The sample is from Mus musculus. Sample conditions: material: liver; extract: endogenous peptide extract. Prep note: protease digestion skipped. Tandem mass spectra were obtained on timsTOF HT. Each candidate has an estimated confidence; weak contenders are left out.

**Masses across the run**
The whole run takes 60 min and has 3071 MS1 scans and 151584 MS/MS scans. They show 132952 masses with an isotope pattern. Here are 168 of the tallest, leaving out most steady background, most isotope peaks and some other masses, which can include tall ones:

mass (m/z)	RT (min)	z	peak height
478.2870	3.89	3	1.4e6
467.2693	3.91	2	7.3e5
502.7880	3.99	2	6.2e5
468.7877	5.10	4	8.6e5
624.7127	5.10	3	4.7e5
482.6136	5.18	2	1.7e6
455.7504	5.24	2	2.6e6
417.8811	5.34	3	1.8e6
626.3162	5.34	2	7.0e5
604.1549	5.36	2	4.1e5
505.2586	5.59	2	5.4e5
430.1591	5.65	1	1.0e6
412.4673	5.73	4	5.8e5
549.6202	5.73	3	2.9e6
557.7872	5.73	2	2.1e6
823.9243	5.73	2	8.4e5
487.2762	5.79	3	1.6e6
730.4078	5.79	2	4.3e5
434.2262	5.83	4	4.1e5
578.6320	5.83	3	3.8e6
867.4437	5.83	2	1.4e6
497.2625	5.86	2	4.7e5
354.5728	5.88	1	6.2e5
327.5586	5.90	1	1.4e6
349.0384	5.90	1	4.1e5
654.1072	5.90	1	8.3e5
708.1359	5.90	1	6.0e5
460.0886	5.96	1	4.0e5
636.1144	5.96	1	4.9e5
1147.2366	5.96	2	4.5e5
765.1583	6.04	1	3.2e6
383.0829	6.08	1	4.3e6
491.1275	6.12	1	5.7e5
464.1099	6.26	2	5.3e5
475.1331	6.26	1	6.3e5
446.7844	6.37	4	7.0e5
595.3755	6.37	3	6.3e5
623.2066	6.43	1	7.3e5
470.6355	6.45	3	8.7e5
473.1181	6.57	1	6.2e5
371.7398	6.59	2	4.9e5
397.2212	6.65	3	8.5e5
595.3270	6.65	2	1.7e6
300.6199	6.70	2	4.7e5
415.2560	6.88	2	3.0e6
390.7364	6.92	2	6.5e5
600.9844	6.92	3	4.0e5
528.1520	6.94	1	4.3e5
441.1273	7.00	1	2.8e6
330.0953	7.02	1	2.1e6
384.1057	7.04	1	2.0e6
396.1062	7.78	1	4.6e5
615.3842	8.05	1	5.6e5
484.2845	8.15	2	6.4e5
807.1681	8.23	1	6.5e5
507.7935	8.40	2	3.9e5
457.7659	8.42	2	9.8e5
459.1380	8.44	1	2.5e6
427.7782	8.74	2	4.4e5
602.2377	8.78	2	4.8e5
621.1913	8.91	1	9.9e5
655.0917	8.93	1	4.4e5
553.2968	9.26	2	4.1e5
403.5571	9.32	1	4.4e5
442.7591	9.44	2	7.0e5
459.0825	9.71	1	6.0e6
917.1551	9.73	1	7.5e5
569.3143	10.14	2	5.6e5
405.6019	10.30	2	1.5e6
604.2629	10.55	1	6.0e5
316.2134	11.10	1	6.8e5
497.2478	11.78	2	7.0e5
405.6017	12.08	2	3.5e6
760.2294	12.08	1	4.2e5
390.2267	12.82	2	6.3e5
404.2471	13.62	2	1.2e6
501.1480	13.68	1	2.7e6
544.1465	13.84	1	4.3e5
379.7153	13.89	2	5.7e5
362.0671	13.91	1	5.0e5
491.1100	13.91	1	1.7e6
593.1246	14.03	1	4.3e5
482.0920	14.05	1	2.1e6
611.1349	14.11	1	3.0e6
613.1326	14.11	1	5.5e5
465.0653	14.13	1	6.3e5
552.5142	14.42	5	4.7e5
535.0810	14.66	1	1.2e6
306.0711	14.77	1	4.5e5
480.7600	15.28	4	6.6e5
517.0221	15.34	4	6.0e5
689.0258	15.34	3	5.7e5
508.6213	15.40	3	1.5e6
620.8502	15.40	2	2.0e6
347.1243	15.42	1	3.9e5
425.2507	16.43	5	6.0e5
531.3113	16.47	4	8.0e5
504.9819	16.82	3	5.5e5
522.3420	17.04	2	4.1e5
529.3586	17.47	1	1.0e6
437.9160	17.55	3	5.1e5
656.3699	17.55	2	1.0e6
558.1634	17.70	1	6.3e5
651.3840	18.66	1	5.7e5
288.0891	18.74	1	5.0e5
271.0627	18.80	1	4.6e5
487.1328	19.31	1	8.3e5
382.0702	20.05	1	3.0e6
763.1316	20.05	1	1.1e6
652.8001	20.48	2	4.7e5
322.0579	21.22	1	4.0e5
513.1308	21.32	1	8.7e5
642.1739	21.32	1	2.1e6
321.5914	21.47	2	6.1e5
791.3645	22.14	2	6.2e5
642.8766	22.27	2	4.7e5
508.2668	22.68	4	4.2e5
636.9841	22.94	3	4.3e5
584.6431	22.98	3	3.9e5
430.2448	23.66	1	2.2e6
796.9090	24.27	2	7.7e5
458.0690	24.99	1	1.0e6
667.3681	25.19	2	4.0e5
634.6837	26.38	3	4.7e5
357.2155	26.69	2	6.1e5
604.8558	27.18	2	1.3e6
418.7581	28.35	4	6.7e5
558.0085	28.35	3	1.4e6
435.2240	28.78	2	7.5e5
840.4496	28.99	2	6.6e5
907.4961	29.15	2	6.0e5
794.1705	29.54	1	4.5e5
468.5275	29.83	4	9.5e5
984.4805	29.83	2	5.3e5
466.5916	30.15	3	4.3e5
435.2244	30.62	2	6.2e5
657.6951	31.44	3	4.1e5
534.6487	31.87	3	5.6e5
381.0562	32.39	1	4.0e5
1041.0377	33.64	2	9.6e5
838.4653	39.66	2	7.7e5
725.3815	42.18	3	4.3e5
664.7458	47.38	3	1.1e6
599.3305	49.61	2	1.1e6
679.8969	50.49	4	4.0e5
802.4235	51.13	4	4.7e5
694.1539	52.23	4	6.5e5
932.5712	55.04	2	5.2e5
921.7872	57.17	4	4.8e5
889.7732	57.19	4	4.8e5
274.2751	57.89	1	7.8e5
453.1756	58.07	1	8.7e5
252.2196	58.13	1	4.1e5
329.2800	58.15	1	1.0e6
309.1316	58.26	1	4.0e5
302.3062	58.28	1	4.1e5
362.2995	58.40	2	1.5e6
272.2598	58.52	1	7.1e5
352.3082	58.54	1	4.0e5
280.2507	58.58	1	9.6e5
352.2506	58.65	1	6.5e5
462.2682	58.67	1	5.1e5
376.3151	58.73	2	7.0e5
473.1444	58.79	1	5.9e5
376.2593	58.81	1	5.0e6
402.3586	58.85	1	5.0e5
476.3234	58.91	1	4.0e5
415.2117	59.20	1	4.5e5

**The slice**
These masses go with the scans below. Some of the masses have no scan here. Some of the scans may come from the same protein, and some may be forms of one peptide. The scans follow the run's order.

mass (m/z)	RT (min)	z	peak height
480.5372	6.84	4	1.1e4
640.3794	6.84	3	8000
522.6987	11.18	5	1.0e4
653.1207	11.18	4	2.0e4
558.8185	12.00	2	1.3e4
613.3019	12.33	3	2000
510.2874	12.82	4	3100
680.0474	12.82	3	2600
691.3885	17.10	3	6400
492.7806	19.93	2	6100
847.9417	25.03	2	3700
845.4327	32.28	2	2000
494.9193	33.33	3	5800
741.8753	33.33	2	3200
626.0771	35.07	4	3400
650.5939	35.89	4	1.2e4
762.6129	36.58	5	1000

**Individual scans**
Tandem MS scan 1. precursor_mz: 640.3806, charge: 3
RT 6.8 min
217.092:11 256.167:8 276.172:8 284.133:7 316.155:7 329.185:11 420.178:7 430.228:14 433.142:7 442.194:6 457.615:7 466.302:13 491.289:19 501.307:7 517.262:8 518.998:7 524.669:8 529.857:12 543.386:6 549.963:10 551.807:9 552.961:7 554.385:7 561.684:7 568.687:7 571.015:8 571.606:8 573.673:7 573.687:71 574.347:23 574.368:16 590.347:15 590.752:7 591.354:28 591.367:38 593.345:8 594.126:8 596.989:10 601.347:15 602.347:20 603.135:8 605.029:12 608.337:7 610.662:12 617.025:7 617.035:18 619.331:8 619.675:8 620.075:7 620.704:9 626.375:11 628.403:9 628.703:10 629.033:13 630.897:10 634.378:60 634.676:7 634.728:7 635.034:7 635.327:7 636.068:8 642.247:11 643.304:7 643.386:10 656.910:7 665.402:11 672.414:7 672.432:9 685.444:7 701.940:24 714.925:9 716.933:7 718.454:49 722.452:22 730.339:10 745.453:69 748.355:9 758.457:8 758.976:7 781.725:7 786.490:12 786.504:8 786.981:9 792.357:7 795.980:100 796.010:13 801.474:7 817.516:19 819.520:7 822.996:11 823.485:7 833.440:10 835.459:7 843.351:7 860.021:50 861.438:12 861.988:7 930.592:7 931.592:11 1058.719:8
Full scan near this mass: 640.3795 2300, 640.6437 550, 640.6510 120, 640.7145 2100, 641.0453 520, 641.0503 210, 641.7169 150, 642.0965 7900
Best candidate: AEKTSGSSIKIVKVSKKE (confidence 99%)
From: ATP synthase F(1) complex subunit epsilon, mitochondrial (Atp5f1e, P56382)
Assigned peaks: y15²⁺ at 795.980, y16³⁺ at 573.687, y14²⁺ at 745.453, parent-H2O³⁺ at 634.378, y16²⁺ at 860.021, y6 at 718.454, y13²⁺ at 701.940, y7 at 817.516, y4 at 491.289, b12²⁺ at 601.347, y5 at 590.347, b4 at 430.228, y9²⁺ at 529.857, b9 at 861.438, b3 at 329.185, b13²⁺ at 665.402, b8-H2O at 730.339, a9 at 833.440, b14²⁺ at 714.925, b11²⁺ at 551.807, b8 at 748.355, y15-H2O²⁺ at 786.981, y9 at 1058.719, b15²⁺ at 758.457, b5 at 517.262, b7-H2O at 643.304, y8 at 930.592

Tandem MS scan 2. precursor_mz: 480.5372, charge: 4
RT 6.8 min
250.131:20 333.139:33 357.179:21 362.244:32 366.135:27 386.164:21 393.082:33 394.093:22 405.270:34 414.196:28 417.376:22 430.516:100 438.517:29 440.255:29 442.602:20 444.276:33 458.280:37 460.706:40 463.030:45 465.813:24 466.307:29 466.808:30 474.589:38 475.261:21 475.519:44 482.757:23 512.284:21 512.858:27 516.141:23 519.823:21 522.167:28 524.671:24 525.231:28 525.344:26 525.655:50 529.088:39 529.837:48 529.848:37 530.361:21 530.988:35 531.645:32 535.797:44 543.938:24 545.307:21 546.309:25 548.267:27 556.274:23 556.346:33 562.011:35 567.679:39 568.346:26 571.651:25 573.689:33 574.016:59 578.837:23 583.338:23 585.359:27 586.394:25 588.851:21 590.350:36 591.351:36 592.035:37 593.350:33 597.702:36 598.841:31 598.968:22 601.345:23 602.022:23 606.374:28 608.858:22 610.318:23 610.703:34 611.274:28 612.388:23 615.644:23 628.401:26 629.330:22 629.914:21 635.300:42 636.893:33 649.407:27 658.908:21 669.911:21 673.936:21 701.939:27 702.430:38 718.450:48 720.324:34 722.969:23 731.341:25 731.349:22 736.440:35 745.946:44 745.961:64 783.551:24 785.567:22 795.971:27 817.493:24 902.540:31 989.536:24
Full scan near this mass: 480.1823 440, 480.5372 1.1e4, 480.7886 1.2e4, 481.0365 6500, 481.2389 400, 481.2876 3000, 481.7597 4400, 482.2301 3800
The same neutral mass as scan 1, at another charge and at about the same time. Recurring here: that scan's b12²⁺, y5, y6, y9²⁺, y13²⁺, y15²⁺ and y16³⁺.
Best candidate: AEKTSGSSIKIVKVSKKE (confidence 90%)
From: ATP synthase F(1) complex subunit epsilon, mitochondrial (Atp5f1e, P56382)
Assigned peaks: y16⁴⁺ at 430.516, y6 at 718.450, y9²⁺ at 529.848, b17³⁺ at 591.351, y5 at 590.350, y14-H2O²⁺ at 736.440, y15³⁺ at 530.988, y16³⁺ at 573.689, y13²⁺ at 701.939, y15²⁺ at 795.971, y10²⁺ at 586.394, b10 at 989.536, b12²⁺ at 601.345, b6-H2O at 556.274, y11²⁺ at 629.914, b5-H2O²⁺ at 250.131

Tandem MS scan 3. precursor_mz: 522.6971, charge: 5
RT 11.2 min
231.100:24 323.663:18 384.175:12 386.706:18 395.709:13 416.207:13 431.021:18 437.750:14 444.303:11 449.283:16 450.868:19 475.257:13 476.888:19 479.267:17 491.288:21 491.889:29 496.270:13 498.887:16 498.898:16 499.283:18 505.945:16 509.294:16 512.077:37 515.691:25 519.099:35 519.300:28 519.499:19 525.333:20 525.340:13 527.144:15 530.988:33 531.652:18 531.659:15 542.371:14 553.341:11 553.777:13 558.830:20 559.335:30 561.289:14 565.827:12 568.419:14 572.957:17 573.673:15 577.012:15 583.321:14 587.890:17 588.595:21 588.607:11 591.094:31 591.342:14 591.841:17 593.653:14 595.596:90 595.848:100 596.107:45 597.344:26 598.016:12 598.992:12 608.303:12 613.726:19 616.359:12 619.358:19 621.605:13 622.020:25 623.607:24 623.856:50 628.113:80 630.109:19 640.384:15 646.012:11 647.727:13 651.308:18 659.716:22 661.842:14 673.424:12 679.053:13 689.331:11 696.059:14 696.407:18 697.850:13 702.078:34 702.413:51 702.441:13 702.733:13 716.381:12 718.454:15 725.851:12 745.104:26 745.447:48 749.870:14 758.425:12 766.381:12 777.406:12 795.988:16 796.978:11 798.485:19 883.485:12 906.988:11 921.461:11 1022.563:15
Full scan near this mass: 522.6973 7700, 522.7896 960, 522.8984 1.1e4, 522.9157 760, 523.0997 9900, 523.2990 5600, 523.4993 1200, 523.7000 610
Against scan 1, the neutral mass is about 690.33 Da heavier. The peaks in common include scan 1's y4, y6, y14²⁺, y15²⁺ and y16³⁺.
Best candidate: TEFKANAEKTSGSSIKIVKVSKKE (confidence 90%)
From: ATP synthase F(1) complex subunit epsilon, mitochondrial (Atp5f1e, P56382)
Assigned peaks: y20³⁺ M+1 at 702.413, y14²⁺ at 745.447, parent-H2O⁵⁺ at 519.099, y20³⁺ at 702.078, y15³⁺ at 530.988, parent-NH3⁵⁺ at 519.300, b2 at 231.100, y4 at 491.288, parent-NH3⁵⁺ M+1 at 519.499, y12³⁺ at 449.283, y15²⁺ at 795.988, y16³⁺ at 573.673, y6 at 718.454, y18³⁺ at 640.384, y12²⁺ at 673.424

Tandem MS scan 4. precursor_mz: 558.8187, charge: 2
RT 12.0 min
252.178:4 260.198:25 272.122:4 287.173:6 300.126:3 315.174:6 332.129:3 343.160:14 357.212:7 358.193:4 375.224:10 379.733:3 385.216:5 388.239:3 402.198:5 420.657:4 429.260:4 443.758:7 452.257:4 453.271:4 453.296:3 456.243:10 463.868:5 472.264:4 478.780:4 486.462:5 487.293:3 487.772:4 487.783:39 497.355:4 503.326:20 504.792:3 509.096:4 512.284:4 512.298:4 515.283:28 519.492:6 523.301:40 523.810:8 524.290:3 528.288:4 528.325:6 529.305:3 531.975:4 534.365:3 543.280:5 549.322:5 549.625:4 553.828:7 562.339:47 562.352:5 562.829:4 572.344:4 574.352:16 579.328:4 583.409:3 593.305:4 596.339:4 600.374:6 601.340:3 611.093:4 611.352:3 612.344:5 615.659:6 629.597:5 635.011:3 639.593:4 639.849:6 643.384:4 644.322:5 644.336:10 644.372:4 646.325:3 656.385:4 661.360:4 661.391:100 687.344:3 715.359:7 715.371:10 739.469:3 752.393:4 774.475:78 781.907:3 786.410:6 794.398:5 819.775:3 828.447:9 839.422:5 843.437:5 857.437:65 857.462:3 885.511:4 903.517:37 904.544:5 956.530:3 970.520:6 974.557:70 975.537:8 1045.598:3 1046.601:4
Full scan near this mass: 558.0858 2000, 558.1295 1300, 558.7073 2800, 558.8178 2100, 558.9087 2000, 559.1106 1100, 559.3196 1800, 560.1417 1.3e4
Best candidate: AAAELSAKDLK (confidence 99%)
From: Parathymosin (Ptms, Q9D0J8)
Assigned peaks: y6 at 661.391, y7 at 774.475, y9 at 974.557, b9 at 857.437, y10²⁺ at 523.301, y9²⁺ at 487.783, y8 at 903.517, a6 at 515.283, y2 at 260.198, y4 at 503.326, y5 at 574.352, b4 at 343.160, y3 at 375.224, b5 at 456.243, y3-H2O at 357.212, b10 at 970.520, internal SAK at 287.173, internal SAKD at 402.198, b6 at 543.280, b9-H2O at 839.422, y8²⁺ at 452.257, y6-H2O at 643.384, y10 M+1 at 1046.601, y6-NH3 at 644.372, y8-H2O at 885.511, y9-H2O²⁺ at 478.780, y3-NH3 at 358.193, y9-H2O at 956.530, y10 at 1045.598

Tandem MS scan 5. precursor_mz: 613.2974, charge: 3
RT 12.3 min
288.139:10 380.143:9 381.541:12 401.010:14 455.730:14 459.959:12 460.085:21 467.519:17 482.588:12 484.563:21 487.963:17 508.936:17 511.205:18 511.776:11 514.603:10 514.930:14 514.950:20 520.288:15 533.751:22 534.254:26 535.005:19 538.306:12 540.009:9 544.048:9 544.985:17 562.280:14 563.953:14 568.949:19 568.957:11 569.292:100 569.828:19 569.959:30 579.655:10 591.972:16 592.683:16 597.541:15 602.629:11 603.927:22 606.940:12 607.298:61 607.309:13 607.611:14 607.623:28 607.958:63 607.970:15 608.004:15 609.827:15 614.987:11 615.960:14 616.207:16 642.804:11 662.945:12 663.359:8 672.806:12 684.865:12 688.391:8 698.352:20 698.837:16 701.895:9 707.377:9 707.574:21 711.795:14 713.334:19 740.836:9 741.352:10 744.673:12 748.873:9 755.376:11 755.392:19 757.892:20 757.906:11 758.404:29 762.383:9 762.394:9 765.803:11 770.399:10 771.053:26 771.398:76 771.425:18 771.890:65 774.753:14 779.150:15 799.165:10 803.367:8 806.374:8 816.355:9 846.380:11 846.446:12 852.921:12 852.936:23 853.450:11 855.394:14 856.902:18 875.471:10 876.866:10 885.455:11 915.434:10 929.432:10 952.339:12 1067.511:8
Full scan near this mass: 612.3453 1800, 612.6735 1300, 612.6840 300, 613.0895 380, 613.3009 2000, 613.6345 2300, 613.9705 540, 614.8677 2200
Best candidate: KTQQASQHIRFSEYD (confidence 99%)
From: La-related protein 7 (Larp7, Q05CL8)
Assigned peaks: b13²⁺ at 771.398, parent-H2O³⁺ at 607.298, parent-NH3³⁺ at 607.623, y8²⁺ M+1 at 534.254, y8²⁺ at 533.751, b12-NH3²⁺ at 698.352, y14²⁺ at 855.394, b14²⁺ at 852.921, y14-H2O²⁺ at 846.380, b7-NH3 at 755.376, b9²⁺ at 511.776, y7 at 929.432, y6 at 816.355, y12²⁺ at 740.836, b13-H2O²⁺ at 762.394, b11²⁺ at 663.359

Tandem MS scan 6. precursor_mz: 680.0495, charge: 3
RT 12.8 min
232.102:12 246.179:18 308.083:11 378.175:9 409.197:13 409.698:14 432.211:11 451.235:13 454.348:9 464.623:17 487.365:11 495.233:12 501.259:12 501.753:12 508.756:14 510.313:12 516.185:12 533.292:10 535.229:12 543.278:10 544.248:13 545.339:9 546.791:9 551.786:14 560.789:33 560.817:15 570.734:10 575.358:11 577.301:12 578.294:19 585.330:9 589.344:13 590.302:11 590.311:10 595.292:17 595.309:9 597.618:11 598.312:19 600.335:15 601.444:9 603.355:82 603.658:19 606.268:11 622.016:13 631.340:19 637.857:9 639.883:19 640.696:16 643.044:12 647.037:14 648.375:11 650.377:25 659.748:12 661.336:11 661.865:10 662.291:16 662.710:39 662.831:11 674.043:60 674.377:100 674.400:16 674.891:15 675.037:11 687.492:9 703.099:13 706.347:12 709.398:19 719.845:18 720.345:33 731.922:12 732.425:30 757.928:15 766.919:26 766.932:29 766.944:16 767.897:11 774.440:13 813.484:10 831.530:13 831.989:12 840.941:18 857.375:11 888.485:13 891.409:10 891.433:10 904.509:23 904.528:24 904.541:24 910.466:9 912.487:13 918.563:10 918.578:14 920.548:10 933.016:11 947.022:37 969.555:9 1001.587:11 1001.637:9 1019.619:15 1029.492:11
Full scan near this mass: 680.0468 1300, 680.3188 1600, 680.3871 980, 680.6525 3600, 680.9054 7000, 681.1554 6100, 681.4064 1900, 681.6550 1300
Best candidate: TEFKANAEKTSGSSIKIVK (confidence 99%)
From: ATP synthase F(1) complex subunit epsilon, mitochondrial (Atp5f1e, P56382)
Assigned peaks: parent-NH3³⁺ at 674.377, parent-H2O³⁺ at 674.043, b10²⁺ at 560.789, y15²⁺ at 766.932, y17²⁺ at 904.509, b14²⁺ at 719.845, y2 at 246.179, b11-H2O²⁺ at 595.292, y13²⁺ at 674.400, y15-H2O²⁺ at 757.928, y10 at 1019.619, b10-H2O²⁺ at 551.786, y8 at 831.530, y10²⁺ at 510.313, b9-NH3²⁺ at 501.753, b9-H2O²⁺ at 501.259, b5 at 577.301, y4 at 487.365, y10-H2O at 1001.587, b8 at 891.409, y9 at 918.563

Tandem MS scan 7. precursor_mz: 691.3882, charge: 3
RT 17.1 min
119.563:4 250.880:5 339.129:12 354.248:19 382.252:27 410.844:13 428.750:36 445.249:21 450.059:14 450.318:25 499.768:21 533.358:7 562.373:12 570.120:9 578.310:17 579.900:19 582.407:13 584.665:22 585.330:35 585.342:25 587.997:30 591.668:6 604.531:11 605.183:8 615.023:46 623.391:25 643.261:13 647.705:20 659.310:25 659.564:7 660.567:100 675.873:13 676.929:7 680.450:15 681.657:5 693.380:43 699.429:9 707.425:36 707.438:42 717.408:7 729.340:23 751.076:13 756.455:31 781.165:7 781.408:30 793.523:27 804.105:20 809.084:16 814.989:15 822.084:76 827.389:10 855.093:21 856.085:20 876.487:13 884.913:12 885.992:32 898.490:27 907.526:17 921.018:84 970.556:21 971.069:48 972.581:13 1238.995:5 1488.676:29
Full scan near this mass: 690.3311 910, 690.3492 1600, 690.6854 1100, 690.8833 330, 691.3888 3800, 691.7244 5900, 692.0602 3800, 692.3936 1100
Best candidate: PKKKPTPIQLNPAPDGSAVN (confidence 90%)
From: Dual specificity mitogen-activated protein kinase kinase 1 (Map2k1, P31938)
Assigned peaks: b18²⁺ at 921.018, b13²⁺ at 707.438, y7 at 659.310, b11²⁺ at 623.391, b19²⁺ at 970.556, b3 at 354.248, b6 at 680.450, b17-H2O²⁺ at 876.487, b5-NH3 at 562.373, y9 at 827.389

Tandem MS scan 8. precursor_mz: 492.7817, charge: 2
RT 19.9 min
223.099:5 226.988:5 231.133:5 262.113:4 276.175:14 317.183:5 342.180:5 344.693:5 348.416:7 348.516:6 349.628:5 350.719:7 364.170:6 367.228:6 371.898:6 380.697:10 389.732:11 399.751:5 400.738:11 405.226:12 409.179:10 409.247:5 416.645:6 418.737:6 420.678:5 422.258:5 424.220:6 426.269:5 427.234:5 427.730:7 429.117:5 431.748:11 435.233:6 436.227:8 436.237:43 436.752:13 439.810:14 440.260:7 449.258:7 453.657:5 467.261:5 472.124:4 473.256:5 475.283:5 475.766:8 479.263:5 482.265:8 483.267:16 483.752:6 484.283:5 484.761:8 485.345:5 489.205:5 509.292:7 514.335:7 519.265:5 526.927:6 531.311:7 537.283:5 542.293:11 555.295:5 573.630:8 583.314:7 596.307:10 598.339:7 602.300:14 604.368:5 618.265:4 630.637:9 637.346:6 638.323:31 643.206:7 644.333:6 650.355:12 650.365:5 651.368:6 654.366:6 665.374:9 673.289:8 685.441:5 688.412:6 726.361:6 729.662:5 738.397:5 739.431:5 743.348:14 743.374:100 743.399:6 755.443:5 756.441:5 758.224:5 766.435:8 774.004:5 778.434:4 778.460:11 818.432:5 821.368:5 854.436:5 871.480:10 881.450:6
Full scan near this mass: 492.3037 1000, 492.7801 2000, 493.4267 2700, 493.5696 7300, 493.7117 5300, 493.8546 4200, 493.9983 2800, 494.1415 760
Best candidate: LKFNFKTS (confidence 99%)
From: Poly [ADP-ribose] polymerase 1 (Parp1, P11103)
Assigned peaks: y6 at 743.374, y7²⁺ at 436.237, b7-NH3²⁺ at 431.748, b6 at 778.460, b6²⁺ at 389.732, y7 at 871.480, y5 at 596.307, y4 at 482.265, b7²⁺ at 440.260, y7-NH3²⁺ at 427.730, b5 at 650.365, y3-H2O at 317.183, internal KFNF at 537.283, y7-H2O²⁺ at 427.234, y7-NH3 at 854.436

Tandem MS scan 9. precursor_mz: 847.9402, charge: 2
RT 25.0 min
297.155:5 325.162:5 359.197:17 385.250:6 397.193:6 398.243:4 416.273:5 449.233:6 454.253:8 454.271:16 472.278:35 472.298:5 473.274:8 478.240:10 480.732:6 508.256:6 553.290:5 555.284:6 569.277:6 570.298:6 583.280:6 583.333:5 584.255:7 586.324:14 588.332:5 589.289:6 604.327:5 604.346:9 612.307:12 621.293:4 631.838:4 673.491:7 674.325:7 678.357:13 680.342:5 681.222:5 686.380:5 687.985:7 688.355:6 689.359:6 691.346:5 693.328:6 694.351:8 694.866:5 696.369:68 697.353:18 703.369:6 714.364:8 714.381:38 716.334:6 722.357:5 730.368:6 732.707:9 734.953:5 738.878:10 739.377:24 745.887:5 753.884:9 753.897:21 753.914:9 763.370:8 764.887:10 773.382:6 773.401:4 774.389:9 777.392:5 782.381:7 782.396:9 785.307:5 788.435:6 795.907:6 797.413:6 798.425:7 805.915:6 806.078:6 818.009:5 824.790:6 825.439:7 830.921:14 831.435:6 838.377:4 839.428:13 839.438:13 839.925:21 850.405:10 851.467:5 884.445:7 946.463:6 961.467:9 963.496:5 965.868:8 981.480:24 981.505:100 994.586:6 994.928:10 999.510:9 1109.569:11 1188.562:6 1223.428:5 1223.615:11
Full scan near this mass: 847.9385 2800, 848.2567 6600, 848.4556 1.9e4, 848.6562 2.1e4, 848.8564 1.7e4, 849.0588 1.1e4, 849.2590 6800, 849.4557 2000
Best candidate: STIGLNQPSTPTHAASI (confidence 99%)
From: Dual specificity mitogen-activated protein kinase kinase 1 (Map2k1, P31938)
Assigned peaks: y10 at 981.505, y7 at 696.369, b7 at 714.381, b5 at 472.278, y15²⁺ at 753.897, parent-NH3²⁺ M+1 at 839.925, y14²⁺ at 697.353, b4 at 359.197, b5-H2O at 454.271, b6 at 586.324, y7-H2O at 678.357, parent-NH3²⁺ at 839.428, y12²⁺ at 612.307, y11 at 1109.569, y12 at 1223.615, internal PTHAA at 478.240, b15²⁺ at 738.878, b16²⁺ at 782.396, b10 at 999.510, b14-H2O²⁺ at 694.351, y9 at 884.445, b16-H2O²⁺ at 773.382, y16-NH3²⁺ at 795.907, b14²⁺ at 703.369, y11²⁺ at 555.284, y8 at 797.413, y14-H2O²⁺ at 688.355, b15-NH3²⁺ at 730.368, y10-H2O at 963.496, internal IGLN at 398.243

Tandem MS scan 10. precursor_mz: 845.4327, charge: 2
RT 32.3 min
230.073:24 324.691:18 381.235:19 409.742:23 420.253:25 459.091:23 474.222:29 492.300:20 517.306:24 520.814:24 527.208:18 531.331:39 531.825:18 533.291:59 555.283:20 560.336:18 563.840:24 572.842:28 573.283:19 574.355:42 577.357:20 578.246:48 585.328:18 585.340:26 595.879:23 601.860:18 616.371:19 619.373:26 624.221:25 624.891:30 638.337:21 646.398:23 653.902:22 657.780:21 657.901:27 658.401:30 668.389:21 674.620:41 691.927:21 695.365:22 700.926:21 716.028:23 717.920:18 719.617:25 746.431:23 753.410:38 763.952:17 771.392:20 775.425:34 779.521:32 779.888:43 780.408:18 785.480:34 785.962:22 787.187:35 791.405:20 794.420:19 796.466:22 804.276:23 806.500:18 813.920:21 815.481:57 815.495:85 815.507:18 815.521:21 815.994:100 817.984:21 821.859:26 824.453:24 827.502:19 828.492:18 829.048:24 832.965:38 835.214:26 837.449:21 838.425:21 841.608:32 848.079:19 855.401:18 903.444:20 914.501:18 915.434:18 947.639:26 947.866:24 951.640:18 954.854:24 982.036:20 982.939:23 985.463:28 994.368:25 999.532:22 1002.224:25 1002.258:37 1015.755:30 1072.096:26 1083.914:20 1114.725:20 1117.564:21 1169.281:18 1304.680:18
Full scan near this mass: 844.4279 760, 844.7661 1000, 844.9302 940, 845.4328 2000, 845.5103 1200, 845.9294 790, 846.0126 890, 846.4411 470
Best candidate: (+42.01)-SEKSVEAAAELSAKDL (confidence 90%)
From: Parathymosin (Ptms, Q9D0J8)
Assigned peaks: y5 at 533.291, b15²⁺ at 779.888, y7 at 775.425, b4 at 474.222, y11 at 1117.564, b5-H2O at 555.283, b5 at 573.283, b9 at 915.434

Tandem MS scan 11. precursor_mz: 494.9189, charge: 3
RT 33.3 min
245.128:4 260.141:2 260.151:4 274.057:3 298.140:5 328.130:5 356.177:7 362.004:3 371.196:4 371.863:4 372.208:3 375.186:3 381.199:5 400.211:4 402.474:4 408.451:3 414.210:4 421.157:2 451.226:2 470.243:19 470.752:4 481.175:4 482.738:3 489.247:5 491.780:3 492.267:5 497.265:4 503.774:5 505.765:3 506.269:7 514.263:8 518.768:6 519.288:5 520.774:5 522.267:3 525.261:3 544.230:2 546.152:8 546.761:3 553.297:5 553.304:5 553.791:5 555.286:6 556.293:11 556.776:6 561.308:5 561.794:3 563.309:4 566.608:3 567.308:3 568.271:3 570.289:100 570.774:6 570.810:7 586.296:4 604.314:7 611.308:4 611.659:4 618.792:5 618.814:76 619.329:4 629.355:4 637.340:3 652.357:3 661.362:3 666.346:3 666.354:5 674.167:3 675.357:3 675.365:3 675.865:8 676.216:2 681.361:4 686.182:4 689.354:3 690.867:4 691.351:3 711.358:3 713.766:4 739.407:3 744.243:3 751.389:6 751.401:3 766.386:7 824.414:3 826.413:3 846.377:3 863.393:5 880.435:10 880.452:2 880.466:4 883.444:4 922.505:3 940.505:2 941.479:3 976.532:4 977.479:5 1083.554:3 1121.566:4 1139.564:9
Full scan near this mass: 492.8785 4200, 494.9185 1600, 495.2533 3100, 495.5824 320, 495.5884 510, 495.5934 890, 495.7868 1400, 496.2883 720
Best candidate: MKNPFAHLAEPLD (confidence 99%)
From: Cytoplasmic aconitate hydratase (Aco1, P28271)
Assigned peaks: b10²⁺ at 570.289, b11²⁺ at 618.814, b8²⁺ at 470.243, b10 at 1139.564, b3-H2O at 356.177, y10²⁺ at 555.286, parent-NH3³⁺ at 489.247, b12-H2O²⁺ at 666.354, internal AEP at 298.140, b10-H2O at 1121.566, internal PF at 245.128, b12²⁺ at 675.357, b6 at 689.354, b9²⁺ at 505.765, b7 at 826.413, b2 at 260.141

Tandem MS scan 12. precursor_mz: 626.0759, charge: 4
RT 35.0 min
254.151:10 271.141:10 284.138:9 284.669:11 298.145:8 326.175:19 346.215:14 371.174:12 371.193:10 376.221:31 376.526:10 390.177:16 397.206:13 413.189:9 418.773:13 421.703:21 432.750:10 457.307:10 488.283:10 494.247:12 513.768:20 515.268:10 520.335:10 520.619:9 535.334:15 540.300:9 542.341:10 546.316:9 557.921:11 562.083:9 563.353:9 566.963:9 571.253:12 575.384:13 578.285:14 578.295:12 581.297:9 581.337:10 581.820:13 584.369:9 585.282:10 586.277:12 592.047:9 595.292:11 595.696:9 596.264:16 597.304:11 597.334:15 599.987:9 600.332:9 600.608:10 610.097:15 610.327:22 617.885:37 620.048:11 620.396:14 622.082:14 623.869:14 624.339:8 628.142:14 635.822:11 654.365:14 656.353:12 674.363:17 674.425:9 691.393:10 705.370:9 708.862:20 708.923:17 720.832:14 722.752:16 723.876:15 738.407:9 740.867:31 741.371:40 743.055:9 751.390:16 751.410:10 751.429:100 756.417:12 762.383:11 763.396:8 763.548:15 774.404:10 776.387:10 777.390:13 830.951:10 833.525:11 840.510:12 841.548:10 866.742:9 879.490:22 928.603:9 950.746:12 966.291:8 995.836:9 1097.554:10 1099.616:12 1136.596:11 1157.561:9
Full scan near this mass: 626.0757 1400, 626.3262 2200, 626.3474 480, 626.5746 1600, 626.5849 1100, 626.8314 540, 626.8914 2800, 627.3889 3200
Best candidate: M(+15.99)KNPFAHLAEPLDAAQPGKRFF (confidence 90%)
From: Cytoplasmic aconitate hydratase (Aco1, P28271)
Assigned peaks: y6 at 751.429, b13²⁺ M+1 at 741.371, y6²⁺ at 376.221, b13²⁺ at 740.867, y7 at 879.490, b7²⁺ at 421.703, b9²⁺ at 513.768, b3 at 390.177, b10²⁺ at 578.285, y5 at 654.365, internal PLDA at 397.206, b13³⁺ at 494.247, y10 at 1136.596, internal LDAA at 371.193, b14²⁺ at 776.387, internal AAQ at 271.141, b7-NH3²⁺ at 413.189

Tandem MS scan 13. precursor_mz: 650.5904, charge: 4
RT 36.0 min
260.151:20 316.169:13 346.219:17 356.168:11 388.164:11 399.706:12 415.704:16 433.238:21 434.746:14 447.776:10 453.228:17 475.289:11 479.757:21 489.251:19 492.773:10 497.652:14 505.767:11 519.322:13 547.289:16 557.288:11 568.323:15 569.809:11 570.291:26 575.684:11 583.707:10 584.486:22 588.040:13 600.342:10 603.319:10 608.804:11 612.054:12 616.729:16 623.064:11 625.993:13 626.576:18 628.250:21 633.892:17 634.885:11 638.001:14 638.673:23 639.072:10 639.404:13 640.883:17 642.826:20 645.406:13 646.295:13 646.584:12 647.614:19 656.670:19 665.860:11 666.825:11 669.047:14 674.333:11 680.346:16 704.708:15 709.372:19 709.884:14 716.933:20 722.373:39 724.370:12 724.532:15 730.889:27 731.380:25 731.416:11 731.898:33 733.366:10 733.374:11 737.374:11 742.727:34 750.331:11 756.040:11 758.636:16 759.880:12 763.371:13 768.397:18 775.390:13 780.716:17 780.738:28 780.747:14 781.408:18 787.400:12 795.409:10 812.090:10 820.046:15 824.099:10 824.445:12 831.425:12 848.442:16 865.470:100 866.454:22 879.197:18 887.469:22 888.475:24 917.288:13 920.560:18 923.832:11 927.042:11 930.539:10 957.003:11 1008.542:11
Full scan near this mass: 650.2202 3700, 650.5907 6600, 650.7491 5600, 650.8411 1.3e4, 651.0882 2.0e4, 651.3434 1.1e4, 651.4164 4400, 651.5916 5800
Best candidate: MKNPFAHLAEPLDAAQPGKRFFN (confidence 90%)
From: Cytoplasmic aconitate hydratase (Aco1, P28271)
Assigned peaks: y7 at 865.470, y13-NH3²⁺ at 722.373, y20³⁺ at 742.727, y21³⁺ at 780.738, y13²⁺ at 730.889, b10²⁺ at 570.291, y16²⁺ at 887.469, y7²⁺ at 433.238, b14²⁺ at 768.397, b4-H2O at 453.228, y7-NH3 at 848.442, internal PFA at 316.169, b14-NH3²⁺ at 759.880, b9²⁺ at 505.767, y14²⁺ at 795.409

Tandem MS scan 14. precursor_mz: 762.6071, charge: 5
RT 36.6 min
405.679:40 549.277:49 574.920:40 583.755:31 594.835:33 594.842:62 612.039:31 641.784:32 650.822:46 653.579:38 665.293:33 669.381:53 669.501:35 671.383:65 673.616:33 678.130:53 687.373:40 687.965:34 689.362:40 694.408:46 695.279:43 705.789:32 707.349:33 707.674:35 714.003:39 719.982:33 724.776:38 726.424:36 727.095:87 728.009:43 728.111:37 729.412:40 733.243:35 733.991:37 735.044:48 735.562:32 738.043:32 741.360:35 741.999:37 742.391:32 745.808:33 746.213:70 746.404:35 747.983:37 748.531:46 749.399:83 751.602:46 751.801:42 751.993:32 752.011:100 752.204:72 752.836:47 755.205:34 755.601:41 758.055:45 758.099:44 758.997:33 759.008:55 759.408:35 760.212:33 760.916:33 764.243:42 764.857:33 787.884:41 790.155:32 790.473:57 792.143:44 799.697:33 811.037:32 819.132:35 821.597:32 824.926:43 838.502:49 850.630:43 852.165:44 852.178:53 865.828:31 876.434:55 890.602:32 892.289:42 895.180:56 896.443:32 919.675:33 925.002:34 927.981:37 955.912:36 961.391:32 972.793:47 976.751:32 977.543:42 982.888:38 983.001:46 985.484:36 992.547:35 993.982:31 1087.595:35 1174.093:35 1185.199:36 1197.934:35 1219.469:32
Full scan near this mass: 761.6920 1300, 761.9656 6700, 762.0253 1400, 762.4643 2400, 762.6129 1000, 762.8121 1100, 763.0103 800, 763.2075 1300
Best candidate: unassigned

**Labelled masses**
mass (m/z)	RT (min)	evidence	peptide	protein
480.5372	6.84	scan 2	AEKTSGSSIKIVKVSKKE	Atp5f1e
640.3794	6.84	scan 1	AEKTSGSSIKIVKVSKKE	Atp5f1e
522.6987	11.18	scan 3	TEFKANAEKTSGSSIKIVKVSKKE	Atp5f1e
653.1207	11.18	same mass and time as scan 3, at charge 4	TEFKANAEKTSGSSIKIVKVSKKE	Atp5f1e
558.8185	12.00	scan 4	AAAELSAKDLK	Ptms
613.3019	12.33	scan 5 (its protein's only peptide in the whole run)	KTQQASQHIRFSEYD	Larp7 (rests on one peptide)
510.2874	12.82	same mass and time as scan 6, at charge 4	TEFKANAEKTSGSSIKIVK	Atp5f1e
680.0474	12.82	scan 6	TEFKANAEKTSGSSIKIVK	Atp5f1e
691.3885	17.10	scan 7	PKKKPTPIQLNPAPDGSAVN	Map2k1
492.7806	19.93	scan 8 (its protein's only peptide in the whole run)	LKFNFKTS	Parp1 (rests on one peptide)
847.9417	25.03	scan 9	STIGLNQPSTPTHAASI	Map2k1
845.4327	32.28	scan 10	(+42.01)-SEKSVEAAAELSAKDL	Ptms
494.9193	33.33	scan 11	MKNPFAHLAEPLD	Aco1
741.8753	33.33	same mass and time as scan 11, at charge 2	MKNPFAHLAEPLD	Aco1
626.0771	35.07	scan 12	M(+15.99)KNPFAHLAEPLDAAQPGKRFF	Aco1
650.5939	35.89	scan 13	MKNPFAHLAEPLDAAQPGKRFFN	Aco1
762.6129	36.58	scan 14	unlabelled	-

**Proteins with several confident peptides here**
- Scans 1, 2, 3 and 6: 3 peptides of ATP synthase F(1) complex subunit epsilon, mitochondrial (Atp5f1e, P56382). These scans cover residues 29-52 of its 52 residues.
- Scans 4 and 10: 2 peptides of Parathymosin (Ptms, Q9D0J8). These scans cover residues 2-18 of its 101 residues.
- Scans 7 and 9: 2 peptides of Dual specificity mitogen-activated protein kinase kinase 1 (Map2k1, P31938). These scans cover residues 2-21 and 377-393 of its 393 residues.
- Scans 11, 12 and 13: 3 peptides of Cytoplasmic aconitate hydratase (Aco1, P28271). These scans cover residues 1-23 of its 889 residues.